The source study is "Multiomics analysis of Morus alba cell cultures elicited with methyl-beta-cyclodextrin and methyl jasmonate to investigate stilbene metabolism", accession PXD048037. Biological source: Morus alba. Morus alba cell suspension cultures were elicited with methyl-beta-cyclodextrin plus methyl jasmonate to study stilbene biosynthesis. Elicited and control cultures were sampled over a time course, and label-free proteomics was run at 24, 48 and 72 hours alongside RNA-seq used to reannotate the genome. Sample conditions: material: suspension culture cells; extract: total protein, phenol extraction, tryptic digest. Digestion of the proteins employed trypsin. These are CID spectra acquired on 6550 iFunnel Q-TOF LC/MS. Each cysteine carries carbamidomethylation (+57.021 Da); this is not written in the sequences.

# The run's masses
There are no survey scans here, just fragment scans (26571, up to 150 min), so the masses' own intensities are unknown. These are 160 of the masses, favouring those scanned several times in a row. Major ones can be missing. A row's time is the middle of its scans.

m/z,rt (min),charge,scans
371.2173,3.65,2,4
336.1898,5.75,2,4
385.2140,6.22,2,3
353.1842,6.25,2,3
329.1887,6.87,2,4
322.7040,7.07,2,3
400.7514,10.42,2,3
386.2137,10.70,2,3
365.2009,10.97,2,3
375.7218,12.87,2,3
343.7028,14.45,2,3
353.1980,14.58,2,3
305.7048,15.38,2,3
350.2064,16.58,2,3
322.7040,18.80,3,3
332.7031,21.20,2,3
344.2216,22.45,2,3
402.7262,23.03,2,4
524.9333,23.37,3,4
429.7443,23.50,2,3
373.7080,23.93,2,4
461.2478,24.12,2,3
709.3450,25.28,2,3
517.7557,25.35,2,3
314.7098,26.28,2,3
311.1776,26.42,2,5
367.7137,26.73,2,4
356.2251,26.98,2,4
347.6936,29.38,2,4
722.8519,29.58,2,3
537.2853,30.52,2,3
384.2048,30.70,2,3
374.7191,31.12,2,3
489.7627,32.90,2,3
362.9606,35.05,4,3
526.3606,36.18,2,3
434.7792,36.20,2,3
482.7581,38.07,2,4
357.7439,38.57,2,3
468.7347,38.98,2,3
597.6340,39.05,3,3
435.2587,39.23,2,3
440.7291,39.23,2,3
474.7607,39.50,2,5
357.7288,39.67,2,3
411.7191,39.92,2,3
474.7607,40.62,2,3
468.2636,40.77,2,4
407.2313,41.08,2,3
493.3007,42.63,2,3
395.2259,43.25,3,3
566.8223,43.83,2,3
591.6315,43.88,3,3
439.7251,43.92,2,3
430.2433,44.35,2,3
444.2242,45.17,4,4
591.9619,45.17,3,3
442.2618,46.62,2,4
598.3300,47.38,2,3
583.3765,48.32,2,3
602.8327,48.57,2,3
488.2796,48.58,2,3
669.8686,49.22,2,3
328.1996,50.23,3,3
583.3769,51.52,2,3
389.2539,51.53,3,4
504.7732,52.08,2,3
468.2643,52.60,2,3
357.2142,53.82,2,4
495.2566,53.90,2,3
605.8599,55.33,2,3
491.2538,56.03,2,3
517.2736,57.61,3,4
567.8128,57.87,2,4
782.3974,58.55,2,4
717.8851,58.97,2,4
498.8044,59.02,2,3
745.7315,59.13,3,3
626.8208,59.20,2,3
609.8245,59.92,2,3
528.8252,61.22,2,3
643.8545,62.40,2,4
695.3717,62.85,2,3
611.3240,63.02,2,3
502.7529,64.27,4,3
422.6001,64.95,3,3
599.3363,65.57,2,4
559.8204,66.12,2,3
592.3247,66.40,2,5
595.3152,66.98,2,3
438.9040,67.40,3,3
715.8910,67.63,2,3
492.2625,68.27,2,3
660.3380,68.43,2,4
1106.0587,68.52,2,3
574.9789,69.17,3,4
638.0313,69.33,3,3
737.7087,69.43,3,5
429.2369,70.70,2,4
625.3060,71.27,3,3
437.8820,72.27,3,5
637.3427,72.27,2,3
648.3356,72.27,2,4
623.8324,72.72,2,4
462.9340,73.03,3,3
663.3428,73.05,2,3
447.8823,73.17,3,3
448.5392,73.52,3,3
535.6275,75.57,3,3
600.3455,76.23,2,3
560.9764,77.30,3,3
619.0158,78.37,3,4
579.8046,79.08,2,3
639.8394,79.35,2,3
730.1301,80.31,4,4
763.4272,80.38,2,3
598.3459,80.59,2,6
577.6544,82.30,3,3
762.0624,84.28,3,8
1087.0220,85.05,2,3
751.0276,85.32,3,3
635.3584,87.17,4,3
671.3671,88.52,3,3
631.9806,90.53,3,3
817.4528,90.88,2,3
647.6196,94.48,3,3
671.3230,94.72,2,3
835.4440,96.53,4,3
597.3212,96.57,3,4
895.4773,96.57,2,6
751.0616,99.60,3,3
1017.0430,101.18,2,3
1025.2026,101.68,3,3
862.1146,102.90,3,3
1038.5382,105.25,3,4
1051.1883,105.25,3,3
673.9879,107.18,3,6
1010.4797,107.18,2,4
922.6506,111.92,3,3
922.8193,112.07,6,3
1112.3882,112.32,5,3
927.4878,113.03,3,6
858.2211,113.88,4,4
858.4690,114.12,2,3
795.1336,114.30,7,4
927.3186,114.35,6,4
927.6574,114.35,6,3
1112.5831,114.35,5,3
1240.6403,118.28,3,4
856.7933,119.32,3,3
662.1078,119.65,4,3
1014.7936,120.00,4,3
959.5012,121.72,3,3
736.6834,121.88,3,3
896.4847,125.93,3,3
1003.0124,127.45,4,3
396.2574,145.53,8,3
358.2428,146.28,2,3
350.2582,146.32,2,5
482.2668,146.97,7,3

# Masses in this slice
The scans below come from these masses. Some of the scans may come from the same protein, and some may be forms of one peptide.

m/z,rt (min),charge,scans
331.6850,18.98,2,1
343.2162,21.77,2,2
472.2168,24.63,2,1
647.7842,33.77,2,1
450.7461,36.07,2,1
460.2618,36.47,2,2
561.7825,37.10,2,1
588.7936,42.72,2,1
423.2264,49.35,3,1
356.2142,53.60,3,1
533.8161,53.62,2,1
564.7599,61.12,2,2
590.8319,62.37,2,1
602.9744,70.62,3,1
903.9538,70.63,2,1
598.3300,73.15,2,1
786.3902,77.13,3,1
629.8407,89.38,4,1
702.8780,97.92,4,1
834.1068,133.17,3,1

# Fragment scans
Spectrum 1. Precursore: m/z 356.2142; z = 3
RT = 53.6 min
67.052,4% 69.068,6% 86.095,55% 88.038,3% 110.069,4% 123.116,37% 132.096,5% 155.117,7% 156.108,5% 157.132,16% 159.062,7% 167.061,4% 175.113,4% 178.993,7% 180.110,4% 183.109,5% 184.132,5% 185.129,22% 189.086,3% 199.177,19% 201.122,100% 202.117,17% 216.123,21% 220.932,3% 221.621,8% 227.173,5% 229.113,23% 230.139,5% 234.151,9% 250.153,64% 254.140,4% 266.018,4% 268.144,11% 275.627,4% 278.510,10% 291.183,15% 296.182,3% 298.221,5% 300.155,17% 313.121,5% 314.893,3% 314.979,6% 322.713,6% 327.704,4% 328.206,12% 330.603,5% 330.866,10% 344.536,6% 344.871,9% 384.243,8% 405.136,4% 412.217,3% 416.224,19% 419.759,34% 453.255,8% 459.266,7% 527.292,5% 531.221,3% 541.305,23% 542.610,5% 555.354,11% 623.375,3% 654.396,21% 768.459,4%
Proposed peptide: DLAILIHGSK (confidence 45%); DLALIIHGSK (confidence 45%)
Protein: Isocitrate dehydrogenase [NADP] (L484_007809, W9REQ0, Morus notabilis)
Peak assignments (first sequence): 86.095 (imm(L/I)); 88.038 (a1+); 110.069 (imm(H)); 201.122 (a2+); 300.155 (b3+); 327.704 (y6++); 384.243 (y7++); 419.759 (y8++); 541.305 (y5+); 654.396 (y6+)

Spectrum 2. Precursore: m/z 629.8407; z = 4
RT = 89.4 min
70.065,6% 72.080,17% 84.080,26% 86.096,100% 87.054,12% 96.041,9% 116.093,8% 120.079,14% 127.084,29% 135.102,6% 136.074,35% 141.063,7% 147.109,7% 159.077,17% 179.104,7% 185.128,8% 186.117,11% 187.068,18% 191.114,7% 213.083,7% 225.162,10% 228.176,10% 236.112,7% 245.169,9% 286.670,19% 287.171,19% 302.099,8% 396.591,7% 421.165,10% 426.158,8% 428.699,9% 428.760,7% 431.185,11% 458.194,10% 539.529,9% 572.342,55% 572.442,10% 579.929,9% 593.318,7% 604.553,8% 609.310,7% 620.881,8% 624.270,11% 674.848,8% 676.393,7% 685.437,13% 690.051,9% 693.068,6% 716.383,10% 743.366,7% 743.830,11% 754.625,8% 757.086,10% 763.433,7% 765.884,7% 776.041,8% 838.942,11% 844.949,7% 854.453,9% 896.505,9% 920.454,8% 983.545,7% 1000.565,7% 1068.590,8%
Proposed peptide: GEDFYLVLSHNQLSGK[Carbamyl]IPASLGK (confidence 40%)
Protein: Polygalacturonase inhibitor (L484_028058, W9SID6, Morus notabilis), if the peptide is right
Peak assignments: 70.065 (imm(P)); 72.080 (imm(V)); 84.080 (imm(K-NH3)); 86.096 (imm(L/I)); 87.054 (imm(N)); 120.079 (imm(F)); 136.074 (imm(Y)); 147.109 (y1+); 159.077 (a2+); 187.068 (b2+); 286.670 (y6++); 302.099 (b3+); 428.760 (y8++); 572.342 (y6+); 685.437 (y7+); 690.051 (y19+++); 896.505 (y17++); 983.545 (y10-NH3+); 1000.565 (y10+)

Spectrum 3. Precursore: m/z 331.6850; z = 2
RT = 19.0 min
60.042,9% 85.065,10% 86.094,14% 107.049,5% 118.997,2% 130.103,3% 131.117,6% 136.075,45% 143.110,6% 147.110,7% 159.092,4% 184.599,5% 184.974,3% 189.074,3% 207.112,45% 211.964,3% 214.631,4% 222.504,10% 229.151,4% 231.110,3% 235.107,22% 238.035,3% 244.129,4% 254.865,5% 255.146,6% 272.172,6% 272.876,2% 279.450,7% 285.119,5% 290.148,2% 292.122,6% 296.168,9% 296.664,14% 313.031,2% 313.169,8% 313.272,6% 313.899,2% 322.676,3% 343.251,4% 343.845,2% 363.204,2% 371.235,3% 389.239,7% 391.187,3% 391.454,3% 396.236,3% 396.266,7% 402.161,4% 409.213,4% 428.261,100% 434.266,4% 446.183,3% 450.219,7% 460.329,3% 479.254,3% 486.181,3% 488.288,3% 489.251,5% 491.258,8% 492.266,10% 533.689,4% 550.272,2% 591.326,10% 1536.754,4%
Proposed peptide: none found

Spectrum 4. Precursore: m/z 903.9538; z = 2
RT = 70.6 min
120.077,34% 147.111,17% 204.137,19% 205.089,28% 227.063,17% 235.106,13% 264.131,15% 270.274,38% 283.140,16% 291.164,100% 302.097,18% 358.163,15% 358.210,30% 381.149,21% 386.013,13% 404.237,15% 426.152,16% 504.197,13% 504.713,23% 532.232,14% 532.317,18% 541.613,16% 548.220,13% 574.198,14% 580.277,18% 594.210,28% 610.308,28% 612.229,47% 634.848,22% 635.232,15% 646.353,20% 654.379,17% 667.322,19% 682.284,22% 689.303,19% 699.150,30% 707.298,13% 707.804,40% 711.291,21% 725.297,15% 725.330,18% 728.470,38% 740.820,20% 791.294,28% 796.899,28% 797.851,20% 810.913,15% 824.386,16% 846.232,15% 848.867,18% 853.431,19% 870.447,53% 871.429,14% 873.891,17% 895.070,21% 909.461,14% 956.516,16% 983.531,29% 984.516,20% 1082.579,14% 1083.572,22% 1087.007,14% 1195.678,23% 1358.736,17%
Proposed peptide: GEDFYLVLSHNQLSGK (confidence 99%)
Protein: Polygalacturonase inhibitor (L484_028058, W9SID6, Morus notabilis)
Peak assignments: 147.111 (y1+); 204.137 (y2+); 291.164 (y3+); 302.097 (b3+); 532.317 (y5+); 594.210 (b5-H2O+); 612.229 (b5+); 646.353 (y6+); 707.298 (b6-H2O+); 810.913 (y14++); 824.386 (b7+); 853.431 (y8-NH3+); 870.447 (y8+); 983.531 (y9+); 1082.579 (y10+); 1195.678 (y11+); 1358.736 (y12+)

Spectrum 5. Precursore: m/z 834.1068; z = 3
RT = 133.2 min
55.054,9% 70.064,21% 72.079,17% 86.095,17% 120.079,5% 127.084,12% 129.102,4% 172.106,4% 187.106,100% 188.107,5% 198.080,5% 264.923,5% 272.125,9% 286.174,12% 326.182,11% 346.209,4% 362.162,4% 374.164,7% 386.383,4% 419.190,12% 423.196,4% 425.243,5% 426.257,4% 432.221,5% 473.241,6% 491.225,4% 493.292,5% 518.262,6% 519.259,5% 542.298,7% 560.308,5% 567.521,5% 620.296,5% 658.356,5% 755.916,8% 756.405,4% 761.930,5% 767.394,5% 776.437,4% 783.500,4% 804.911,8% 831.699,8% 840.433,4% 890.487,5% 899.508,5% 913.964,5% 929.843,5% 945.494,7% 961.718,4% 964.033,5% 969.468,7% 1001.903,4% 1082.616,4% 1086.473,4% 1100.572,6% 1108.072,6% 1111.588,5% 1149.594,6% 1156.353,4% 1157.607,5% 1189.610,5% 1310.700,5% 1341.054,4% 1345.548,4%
Proposed peptide: no reliable match

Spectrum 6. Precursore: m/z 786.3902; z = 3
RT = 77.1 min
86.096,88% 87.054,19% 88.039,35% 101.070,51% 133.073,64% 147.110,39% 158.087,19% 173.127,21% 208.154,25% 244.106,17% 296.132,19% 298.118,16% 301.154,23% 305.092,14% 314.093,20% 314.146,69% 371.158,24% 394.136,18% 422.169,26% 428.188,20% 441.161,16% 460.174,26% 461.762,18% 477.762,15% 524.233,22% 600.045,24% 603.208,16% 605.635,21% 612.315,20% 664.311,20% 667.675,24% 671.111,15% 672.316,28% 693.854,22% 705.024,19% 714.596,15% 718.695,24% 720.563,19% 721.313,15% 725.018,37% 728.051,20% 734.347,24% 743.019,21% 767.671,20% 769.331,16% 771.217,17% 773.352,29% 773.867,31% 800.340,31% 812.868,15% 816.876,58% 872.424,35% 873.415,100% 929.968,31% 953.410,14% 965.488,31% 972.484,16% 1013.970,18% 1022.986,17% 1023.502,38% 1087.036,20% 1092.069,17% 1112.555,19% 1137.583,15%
Proposed peptide: NAQNAILSGCSAGGLASILHCDK (confidence 90%)
Protein: Pectin acetylesterase (L484_021346, W9SIN9, Morus notabilis)
Peak assignments: 86.096 (imm(L/I)); 87.054 (a1+); 88.039 (imm(D)); 101.070 (imm(Q)); 147.110 (y1+); 296.132 (b3-H2O+); 305.092 (int(SGC)); 314.146 (b3+); 422.169 (y3+); 428.188 (b4+); 612.315 (b6+); 672.316 (y5+); 773.352 (y15++); 816.876 (y16++); 872.424 (y7+); 873.415 (y17++); 929.968 (y18++); 965.488 (y19++); 1013.970 (y20-NH3++)

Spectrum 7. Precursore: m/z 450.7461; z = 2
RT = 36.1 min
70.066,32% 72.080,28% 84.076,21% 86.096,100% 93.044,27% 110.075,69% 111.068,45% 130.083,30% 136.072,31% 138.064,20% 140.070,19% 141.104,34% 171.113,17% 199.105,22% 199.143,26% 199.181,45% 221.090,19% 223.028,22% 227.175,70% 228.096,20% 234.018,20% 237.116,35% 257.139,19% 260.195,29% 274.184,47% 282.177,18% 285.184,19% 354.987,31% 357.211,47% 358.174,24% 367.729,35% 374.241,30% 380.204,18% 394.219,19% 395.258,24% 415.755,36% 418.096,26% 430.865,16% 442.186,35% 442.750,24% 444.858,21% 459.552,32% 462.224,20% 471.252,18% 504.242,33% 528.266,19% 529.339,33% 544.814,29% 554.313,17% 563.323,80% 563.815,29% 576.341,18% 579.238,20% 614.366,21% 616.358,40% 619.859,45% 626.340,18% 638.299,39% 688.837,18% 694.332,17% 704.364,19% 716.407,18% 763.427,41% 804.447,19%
Proposed peptide: HFLENLK (confidence 90%)
Protein: arginase (L484_025588, W9RJ66, Morus notabilis)
Peak assignments: 86.096 (imm(L/I)); 257.139 (a2+); 260.195 (y2+); 357.211 (y3-NH3+); 374.241 (y3+); 380.204 (b3-H2O+); 616.358 (y5+); 763.427 (y6+)

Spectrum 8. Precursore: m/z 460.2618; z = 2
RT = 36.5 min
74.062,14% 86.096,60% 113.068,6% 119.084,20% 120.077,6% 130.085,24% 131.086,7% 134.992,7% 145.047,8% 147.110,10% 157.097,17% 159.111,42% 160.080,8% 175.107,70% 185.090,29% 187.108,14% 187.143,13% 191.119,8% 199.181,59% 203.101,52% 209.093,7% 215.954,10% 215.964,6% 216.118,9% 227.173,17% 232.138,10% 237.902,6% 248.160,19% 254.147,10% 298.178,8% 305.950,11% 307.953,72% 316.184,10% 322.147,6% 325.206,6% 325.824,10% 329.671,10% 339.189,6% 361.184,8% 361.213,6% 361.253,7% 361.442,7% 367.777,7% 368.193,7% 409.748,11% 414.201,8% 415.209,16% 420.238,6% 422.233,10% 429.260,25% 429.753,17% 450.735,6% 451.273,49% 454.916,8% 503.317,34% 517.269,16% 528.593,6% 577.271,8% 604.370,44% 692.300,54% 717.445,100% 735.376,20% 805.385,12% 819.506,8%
Proposed peptide: no reliable match

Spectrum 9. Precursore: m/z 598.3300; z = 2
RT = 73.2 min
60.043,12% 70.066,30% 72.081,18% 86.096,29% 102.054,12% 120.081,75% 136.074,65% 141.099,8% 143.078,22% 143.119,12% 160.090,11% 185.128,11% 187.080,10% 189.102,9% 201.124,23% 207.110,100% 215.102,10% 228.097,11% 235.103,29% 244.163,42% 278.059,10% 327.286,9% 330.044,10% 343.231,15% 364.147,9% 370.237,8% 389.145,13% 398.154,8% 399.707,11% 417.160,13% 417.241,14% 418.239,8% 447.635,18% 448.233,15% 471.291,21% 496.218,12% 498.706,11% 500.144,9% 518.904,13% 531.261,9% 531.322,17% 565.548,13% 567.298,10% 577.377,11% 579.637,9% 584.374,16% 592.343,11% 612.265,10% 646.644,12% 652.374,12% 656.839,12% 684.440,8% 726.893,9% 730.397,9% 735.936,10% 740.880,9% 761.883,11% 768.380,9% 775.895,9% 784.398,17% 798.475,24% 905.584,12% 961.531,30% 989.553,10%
Proposed peptide: SFYDVLQVPK (confidence 90%)
Protein: DnaJ protein ERDJ3B (L484_001909, W9QYW2, Morus notabilis)
Peak assignments: 60.043 (a1+); 70.066 (imm(P)); 72.081 (imm(V)); 86.096 (imm(L/I)); 120.081 (imm(F)); 136.074 (imm(Y)); 207.110 (a2+); 215.102 (int(DV)); 235.103 (b2+); 244.163 (y2+); 343.231 (y3+); 471.291 (y4+); 584.374 (y5+); 612.265 (b5+); 798.475 (y7+); 961.531 (y8+)

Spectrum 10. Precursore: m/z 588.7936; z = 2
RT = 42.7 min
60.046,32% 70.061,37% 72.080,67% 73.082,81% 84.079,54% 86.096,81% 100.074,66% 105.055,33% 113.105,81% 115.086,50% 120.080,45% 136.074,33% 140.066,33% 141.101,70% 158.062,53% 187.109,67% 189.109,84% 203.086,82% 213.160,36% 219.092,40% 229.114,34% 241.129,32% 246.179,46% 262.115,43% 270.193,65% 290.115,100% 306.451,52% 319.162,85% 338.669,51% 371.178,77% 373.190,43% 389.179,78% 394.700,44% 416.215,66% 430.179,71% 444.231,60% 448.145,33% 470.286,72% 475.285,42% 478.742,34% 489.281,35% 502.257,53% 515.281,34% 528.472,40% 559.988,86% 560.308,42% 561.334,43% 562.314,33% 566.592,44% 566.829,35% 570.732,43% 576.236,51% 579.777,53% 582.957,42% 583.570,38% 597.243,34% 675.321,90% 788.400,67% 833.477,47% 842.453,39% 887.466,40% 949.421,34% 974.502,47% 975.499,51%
Proposed peptide: MASVLVCPDGK (confidence 99%)
Protein: Isocitrate dehydrogenase [NADP] (L484_007809, W9REQ0, Morus notabilis)
Peak assignments: 60.046 (imm(S)); 72.080 (imm(V)); 86.096 (imm(L/I)); 187.109 (y2-NH3+); 203.086 (b2+); 290.115 (b3+); 319.162 (y3+); 371.178 (b4-H2O+); 373.190 (int(LVC)); 389.179 (b4+); 394.700 (y7++); 416.215 (y4+); 444.231 (y8++); 478.742 (y9-H2O++); 576.236 (y5+); 579.777 (p-H2O++); 675.321 (y6+); 788.400 (y7+); 887.466 (y8+); 974.502 (y9+); 975.499 (y9+ iso1)

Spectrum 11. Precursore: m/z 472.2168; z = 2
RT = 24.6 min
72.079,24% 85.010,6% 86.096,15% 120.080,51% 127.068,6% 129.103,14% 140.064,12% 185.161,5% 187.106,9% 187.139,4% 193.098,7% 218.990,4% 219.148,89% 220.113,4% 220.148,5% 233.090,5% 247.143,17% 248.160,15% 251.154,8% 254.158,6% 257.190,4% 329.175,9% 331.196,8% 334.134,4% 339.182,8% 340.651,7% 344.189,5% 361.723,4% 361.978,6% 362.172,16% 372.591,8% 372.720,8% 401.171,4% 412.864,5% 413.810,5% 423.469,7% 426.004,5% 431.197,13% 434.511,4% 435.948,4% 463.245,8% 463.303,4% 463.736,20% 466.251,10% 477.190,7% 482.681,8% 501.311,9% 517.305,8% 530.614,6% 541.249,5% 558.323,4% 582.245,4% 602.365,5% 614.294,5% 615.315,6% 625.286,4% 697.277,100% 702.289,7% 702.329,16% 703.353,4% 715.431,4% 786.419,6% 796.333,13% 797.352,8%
Proposed peptide: FVDDEYR (confidence 85%)
Protein: Putative methyltransferase (L484_005230, W9R8K0, Morus notabilis)
Peak assignments: 72.079 (imm(V)); 120.080 (imm(F)); 219.148 (a2+); 247.143 (b2+); 362.172 (b3+); 477.190 (b4+); 582.245 (y4+); 697.277 (y5+); 796.333 (y6+)

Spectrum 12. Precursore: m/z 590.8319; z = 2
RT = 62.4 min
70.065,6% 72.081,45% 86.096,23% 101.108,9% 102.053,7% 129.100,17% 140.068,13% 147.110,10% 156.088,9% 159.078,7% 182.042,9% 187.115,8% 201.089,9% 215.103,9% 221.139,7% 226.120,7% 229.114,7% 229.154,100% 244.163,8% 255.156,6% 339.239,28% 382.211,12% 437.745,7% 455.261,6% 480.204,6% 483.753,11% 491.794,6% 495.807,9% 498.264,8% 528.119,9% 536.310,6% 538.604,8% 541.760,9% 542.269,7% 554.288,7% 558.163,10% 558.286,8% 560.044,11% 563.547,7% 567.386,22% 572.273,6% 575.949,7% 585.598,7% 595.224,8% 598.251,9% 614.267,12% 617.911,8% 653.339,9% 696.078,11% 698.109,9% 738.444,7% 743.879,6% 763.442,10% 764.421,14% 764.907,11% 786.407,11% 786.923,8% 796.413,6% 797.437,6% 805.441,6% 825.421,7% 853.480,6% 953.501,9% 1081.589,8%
Proposed peptide: VDLDGNPIKPL (confidence 99%)
Protein: UDP-glucuronate decarboxylase (L484_014097, W9RBY6, Morus notabilis)
Peak assignments: 70.065 (imm(P)); 72.081 (imm(V)); 86.096 (imm(L/I)); 101.108 (imm(K)); 215.103 (b2+); 229.154 (y2+); 339.239 (y3-H2O+); 382.211 (int(GNPI)); 567.386 (y5+); 738.444 (y7+); 853.480 (y8+); 1081.589 (y10+)

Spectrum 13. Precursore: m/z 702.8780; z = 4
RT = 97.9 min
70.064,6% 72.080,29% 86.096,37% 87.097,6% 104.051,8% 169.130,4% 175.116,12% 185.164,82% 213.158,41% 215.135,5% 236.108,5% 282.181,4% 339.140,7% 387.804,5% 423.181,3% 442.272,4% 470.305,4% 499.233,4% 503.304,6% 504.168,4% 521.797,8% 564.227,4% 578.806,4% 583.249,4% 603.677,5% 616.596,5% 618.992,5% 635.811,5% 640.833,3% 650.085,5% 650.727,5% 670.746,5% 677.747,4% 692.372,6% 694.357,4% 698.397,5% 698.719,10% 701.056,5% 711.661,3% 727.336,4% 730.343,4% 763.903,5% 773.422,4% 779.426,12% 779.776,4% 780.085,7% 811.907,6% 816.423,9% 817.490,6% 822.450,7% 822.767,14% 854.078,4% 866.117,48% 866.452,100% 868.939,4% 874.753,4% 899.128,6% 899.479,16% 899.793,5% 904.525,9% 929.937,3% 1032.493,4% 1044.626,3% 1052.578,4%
Proposed peptide: LVMEQDPFRPLVLGGDHSISFPVVR (confidence 90%)
Protein: arginase (L484_025588, W9RJ66, Morus notabilis)
Peak assignments: 70.064 (imm(P)); 72.080 (imm(V)); 86.096 (imm(L/I)); 87.097 (imm(L/I) iso1); 104.051 (imm(M)); 175.116 (y1+); 185.164 (a2+); 213.158 (b2+); 470.305 (y4+); 578.806 (y10++); 692.372 (y13++); 698.397 (y19+++); 779.426 (y21+++); 817.490 (y7+); 822.450 (y22+++); 866.117 (y23+++); 866.452 (y23+++ iso1); 899.128 (y24+++); 904.525 (y8+)

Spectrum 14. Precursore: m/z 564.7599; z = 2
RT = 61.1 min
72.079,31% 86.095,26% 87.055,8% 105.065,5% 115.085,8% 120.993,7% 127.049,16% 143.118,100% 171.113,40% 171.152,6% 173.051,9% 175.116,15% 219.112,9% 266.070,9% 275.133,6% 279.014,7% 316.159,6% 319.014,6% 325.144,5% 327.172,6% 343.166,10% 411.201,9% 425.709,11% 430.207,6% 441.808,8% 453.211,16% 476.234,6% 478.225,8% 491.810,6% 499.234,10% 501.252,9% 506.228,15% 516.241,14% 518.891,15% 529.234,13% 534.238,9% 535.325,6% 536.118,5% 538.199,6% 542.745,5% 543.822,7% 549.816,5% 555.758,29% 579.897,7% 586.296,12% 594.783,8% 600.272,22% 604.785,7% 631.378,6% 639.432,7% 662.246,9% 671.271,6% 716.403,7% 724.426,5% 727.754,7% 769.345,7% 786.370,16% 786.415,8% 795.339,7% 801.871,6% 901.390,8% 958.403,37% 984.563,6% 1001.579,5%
Proposed peptide: AVGDWFYDR (confidence 99%)
Protein: Pectin acetylesterase (L484_021346, W9SIN9, Morus notabilis)
Peak assignments: 72.079 (imm(V)); 143.118 (a2+); 171.113 (b2+); 175.116 (y1+); 343.166 (b4+); 453.211 (y3+); 529.234 (b5+); 555.758 (p-H2O++); 600.272 (y4+); 769.345 (y5-NH3+); 786.370 (y5+); 901.390 (y6+); 958.403 (y7+)

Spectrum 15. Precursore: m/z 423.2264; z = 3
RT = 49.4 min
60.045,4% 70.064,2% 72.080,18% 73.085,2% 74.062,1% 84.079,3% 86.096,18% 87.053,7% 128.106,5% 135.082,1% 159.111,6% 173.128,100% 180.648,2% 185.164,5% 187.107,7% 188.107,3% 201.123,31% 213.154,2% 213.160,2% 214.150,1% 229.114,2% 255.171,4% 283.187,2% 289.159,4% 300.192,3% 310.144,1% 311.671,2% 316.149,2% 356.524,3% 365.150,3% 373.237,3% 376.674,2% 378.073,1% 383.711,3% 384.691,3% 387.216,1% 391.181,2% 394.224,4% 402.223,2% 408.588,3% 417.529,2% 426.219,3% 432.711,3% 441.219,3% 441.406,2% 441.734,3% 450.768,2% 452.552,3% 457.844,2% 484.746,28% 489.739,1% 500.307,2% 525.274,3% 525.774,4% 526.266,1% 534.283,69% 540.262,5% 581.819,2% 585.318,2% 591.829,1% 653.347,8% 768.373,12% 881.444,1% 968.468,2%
Proposed peptide: SLVSLDLNHNR (confidence 90%)
Protein: Polygalacturonase inhibitor (L484_028058, W9SID6, Morus notabilis)
Peak assignments: 60.045 (a1+); 72.080 (imm(V)); 73.085 (imm(V) iso1); 86.096 (imm(L/I)); 159.111 (int(VS-CO)); 173.128 (a2+); 185.164 (int(LV-CO)); 187.107 (int(VS)); 201.123 (b2+); 213.160 (int(LV)); 289.159 (y2+); 300.192 (b3+); 316.149 (int(SLD)); 356.524 (y9+++); 384.691 (y6++); 387.216 (b4+); 426.219 (y3+); 484.746 (y8++); 500.307 (b5+); 525.274 (y9-H2O++); 525.774 (y9-NH3++); 534.283 (y9++); 540.262 (y4+); 581.819 (y10-H2O++); 653.347 (y5+); 768.373 (y6+); 881.444 (y7+)

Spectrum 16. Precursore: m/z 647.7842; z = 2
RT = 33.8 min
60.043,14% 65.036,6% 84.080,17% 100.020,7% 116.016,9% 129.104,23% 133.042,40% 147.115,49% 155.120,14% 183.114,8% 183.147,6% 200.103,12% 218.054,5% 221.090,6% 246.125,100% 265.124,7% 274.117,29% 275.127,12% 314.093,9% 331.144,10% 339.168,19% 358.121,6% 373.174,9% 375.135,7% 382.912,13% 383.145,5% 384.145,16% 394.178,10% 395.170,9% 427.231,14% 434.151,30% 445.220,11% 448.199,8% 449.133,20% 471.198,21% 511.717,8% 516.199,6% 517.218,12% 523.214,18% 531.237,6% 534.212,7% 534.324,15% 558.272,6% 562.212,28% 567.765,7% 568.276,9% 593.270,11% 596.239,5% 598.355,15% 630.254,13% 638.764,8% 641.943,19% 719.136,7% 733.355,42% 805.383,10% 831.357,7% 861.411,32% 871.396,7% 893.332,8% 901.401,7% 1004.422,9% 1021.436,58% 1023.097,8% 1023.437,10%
Proposed peptide: CLCGAPLESCK (confidence 99%)
Protein: Polygalacturonase inhibitor (L484_028058, W9SID6, Morus notabilis)
Peak assignments: 60.043 (imm(S)); 84.080 (imm(K-NH3)); 133.042 (a1+); 147.115 (y1+); 246.125 (a2+); 274.117 (b2+); 331.144 (int(LCG)); 394.178 (y3+); 434.151 (b3+); 523.214 (y4+); 534.212 (a5+); 562.212 (b5+); 567.765 (y10++); 733.355 (y6+); 861.411 (y8+); 901.401 (b8+); 1004.422 (y9-NH3+); 1021.436 (y9+)

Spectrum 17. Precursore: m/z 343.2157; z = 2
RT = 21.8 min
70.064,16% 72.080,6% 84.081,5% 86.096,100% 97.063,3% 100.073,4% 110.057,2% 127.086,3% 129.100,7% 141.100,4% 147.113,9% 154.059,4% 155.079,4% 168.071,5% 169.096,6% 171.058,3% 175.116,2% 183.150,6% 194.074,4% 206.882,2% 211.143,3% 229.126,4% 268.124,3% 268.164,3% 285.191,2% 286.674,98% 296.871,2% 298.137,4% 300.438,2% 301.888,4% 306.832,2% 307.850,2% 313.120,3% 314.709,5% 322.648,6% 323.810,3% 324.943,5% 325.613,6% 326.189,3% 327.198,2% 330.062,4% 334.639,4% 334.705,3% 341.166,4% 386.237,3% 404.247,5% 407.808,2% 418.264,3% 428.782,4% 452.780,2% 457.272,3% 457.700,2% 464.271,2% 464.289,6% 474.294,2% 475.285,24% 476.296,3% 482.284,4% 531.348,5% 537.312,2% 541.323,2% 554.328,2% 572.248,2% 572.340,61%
Proposed peptide: IPASLGK (confidence 80%)
Protein: Polygalacturonase inhibitor (L484_028058, W9SID6, Morus notabilis), if the peptide is right
Peak assignments: 70.064 (imm(P)); 84.081 (imm(K-NH3)); 86.096 (imm(L/I)); 147.113 (y1+); 169.096 (int(PA)); 183.150 (a2+); 211.143 (b2+); 286.674 (y6++); 334.705 (p-NH3++); 386.237 (y4-H2O+); 404.247 (y4+); 457.272 (y5-H2O+); 464.289 (b5-H2O+); 475.285 (y5+); 554.328 (y6-H2O+); 572.340 (y6+)

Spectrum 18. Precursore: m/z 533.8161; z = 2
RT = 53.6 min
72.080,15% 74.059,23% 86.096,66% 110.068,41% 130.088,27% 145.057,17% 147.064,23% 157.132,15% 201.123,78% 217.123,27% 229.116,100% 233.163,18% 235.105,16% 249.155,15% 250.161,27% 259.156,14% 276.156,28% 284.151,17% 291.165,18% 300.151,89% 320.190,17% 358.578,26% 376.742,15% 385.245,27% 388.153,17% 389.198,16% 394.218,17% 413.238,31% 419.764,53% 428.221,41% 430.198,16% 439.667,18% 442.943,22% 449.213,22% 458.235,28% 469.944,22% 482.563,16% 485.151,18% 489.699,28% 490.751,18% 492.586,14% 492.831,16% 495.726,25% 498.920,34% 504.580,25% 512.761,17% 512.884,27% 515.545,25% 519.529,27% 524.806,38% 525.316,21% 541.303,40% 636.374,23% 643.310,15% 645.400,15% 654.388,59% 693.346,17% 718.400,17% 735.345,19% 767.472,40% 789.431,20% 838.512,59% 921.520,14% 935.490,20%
Proposed peptide: DLAILIHGSK (confidence 50%); DLALIIHGSK (confidence 50%)
Protein: Isocitrate dehydrogenase [NADP] (L484_007809, W9REQ0, Morus notabilis)
Peak assignments (first sequence): 86.096 (imm(L/I)); 110.068 (imm(H)); 130.088 (y1-NH3+); 201.123 (a2+); 229.116 (b2+); 291.165 (y3+); 300.151 (b3+); 385.245 (a4+); 413.238 (b4+); 419.764 (y8++); 428.221 (y4+); 524.806 (p-H2O++); 541.303 (y5+); 636.374 (y6-H2O+); 654.388 (y6+); 767.472 (y7+); 838.512 (y8+)

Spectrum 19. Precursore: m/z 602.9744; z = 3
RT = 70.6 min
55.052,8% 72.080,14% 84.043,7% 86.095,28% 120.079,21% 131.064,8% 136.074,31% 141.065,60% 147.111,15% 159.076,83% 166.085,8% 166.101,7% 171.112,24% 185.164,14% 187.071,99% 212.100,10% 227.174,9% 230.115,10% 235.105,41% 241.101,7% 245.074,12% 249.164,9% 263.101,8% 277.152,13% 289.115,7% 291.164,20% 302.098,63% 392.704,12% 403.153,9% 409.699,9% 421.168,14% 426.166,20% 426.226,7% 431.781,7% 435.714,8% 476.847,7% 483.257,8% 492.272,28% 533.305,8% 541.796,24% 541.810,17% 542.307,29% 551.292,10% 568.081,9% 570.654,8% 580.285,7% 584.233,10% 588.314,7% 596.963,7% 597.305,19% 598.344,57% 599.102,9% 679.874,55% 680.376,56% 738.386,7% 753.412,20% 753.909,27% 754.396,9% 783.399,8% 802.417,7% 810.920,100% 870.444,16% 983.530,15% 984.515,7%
Same neutral mass as scan 4, in a different charge state and at about the same time. The peaks in common include scan 4's b3+, y1+, y3+, y8+, y9+ and y14++.
Proposed peptide: GEDFYLVLSHNQLSGK (confidence 99%)
Protein: Polygalacturonase inhibitor (L484_028058, W9SID6, Morus notabilis)
Peak assignments: 72.080 (imm(V)); 84.043 (imm(E-H2O)); 86.095 (imm(L/I)); 120.079 (imm(F)); 136.074 (imm(Y)); 147.111 (y1+); 159.076 (a2+); 187.071 (b2+); 235.105 (int(DF-CO)); 245.074 (int(ED)); 263.101 (int(DF)); 277.152 (int(YL)); 291.164 (y3+); 302.098 (b3+); 426.166 (int(DFY)); 483.257 (y9-H2O++); 492.272 (y9++); 541.796 (y10++); 596.963 (p-H2O+++); 597.305 (p-NH3+++); 598.344 (y11++); 679.874 (y12++); 680.376 (y12++ iso1); 753.412 (y13++); 753.909 (y13++ iso1); 783.399 (y7+); 802.417 (y14-NH3++); 810.920 (y14++); 870.444 (y8+); 983.530 (y9+)

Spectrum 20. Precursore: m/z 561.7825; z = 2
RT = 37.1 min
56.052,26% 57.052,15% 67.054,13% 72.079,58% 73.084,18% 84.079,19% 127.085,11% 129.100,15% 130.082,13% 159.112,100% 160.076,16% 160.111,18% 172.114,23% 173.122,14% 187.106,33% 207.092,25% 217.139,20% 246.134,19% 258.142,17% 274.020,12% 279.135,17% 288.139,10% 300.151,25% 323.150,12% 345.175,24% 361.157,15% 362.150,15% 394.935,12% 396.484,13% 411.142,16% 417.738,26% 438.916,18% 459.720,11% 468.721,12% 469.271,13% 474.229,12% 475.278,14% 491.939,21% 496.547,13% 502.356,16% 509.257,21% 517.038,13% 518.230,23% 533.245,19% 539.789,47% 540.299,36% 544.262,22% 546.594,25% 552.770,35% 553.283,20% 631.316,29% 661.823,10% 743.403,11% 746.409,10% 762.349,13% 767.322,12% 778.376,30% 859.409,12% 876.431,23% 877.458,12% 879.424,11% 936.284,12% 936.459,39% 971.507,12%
Proposed peptide: SVGTFINDNR (confidence 99%)
Protein: Mitochondrial acidic protein MAM33 (L484_012583, W9R795, Morus notabilis)
Peak assignments: 72.079 (imm(V)); 159.112 (a2+); 187.106 (b2+); 258.142 (int(VGT)); 345.175 (b4+); 459.720 (y8-H2O++); 474.229 (b5-H2O+); 509.257 (y9-H2O++); 518.230 (y4+); 552.770 (p-H2O++); 631.316 (y5+); 778.376 (y6+); 879.424 (y7+); 936.459 (y8+)

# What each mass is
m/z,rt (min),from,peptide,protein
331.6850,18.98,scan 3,unknown,-
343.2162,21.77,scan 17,IPASLGK (uncertain),"Polygalacturonase inhibitor (W9SID6), if the peptide is right"
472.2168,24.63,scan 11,FVDDEYR,Putative methyltransferase (W9R8K0)
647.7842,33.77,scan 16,CLCGAPLESCK,Polygalacturonase inhibitor (W9SID6)
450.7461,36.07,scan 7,HFLENLK,arginase (W9RJ66)
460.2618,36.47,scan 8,unknown,-
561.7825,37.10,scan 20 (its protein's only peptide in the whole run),SVGTFINDNR,Mitochondrial acidic protein MAM33 (W9R795) (rests on one peptide)
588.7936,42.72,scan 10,MASVLVCPDGK,Isocitrate dehydrogenase [NADP] (W9REQ0)
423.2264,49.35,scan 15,SLVSLDLNHNR,Polygalacturonase inhibitor (W9SID6)
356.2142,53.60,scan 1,DLAILIHGSK (I or L uncertain),Isocitrate dehydrogenase [NADP] (W9REQ0)
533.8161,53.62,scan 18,DLAILIHGSK (I or L uncertain),Isocitrate dehydrogenase [NADP] (W9REQ0)
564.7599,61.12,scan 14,AVGDWFYDR,Pectin acetylesterase (W9SIN9)
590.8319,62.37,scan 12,VDLDGNPIKPL,UDP-glucuronate decarboxylase (W9RBY6)
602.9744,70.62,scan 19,GEDFYLVLSHNQLSGK,Polygalacturonase inhibitor (W9SID6)
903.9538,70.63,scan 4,GEDFYLVLSHNQLSGK,Polygalacturonase inhibitor (W9SID6)
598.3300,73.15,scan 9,SFYDVLQVPK,DnaJ protein ERDJ3B (W9QYW2)
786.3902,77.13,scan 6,NAQNAILSGCSAGGLASILHCDK,Pectin acetylesterase (W9SIN9)
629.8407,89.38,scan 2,GEDFYLVLSHNQLSGK[Carbamyl]IPASLGK (only a guess),"Polygalacturonase inhibitor (W9SID6), if the peptide is right"
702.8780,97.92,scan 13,LVMEQDPFRPLVLGGDHSISFPVVR,arginase (W9RJ66)
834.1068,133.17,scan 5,unknown,-

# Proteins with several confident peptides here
- Scans 1, 10 and 18: 2 peptides of Isocitrate dehydrogenase [NADP] (L484_007809, W9REQ0, Morus notabilis). These scans cover residues 292-302 and 376-385 of its 411 residues.
- Scans 4, 15, 16 and 19: 3 peptides of Polygalacturonase inhibitor (L484_028058, W9SID6, Morus notabilis). These scans cover residues 194-209, 265-275 and 323-333 of its 333 residues. Scans 2 and 17 may belong here too.
- Scans 6 and 14: 2 peptides of Pectin acetylesterase (L484_021346, W9SIN9, Morus notabilis). These scans cover residues 152-174 and 350-358 of its 386 residues.
- Scans 7 and 13: 2 peptides of arginase (L484_025588, W9RJ66, Morus notabilis). These scans cover residues 143-167 and 249-255 of its 340 residues.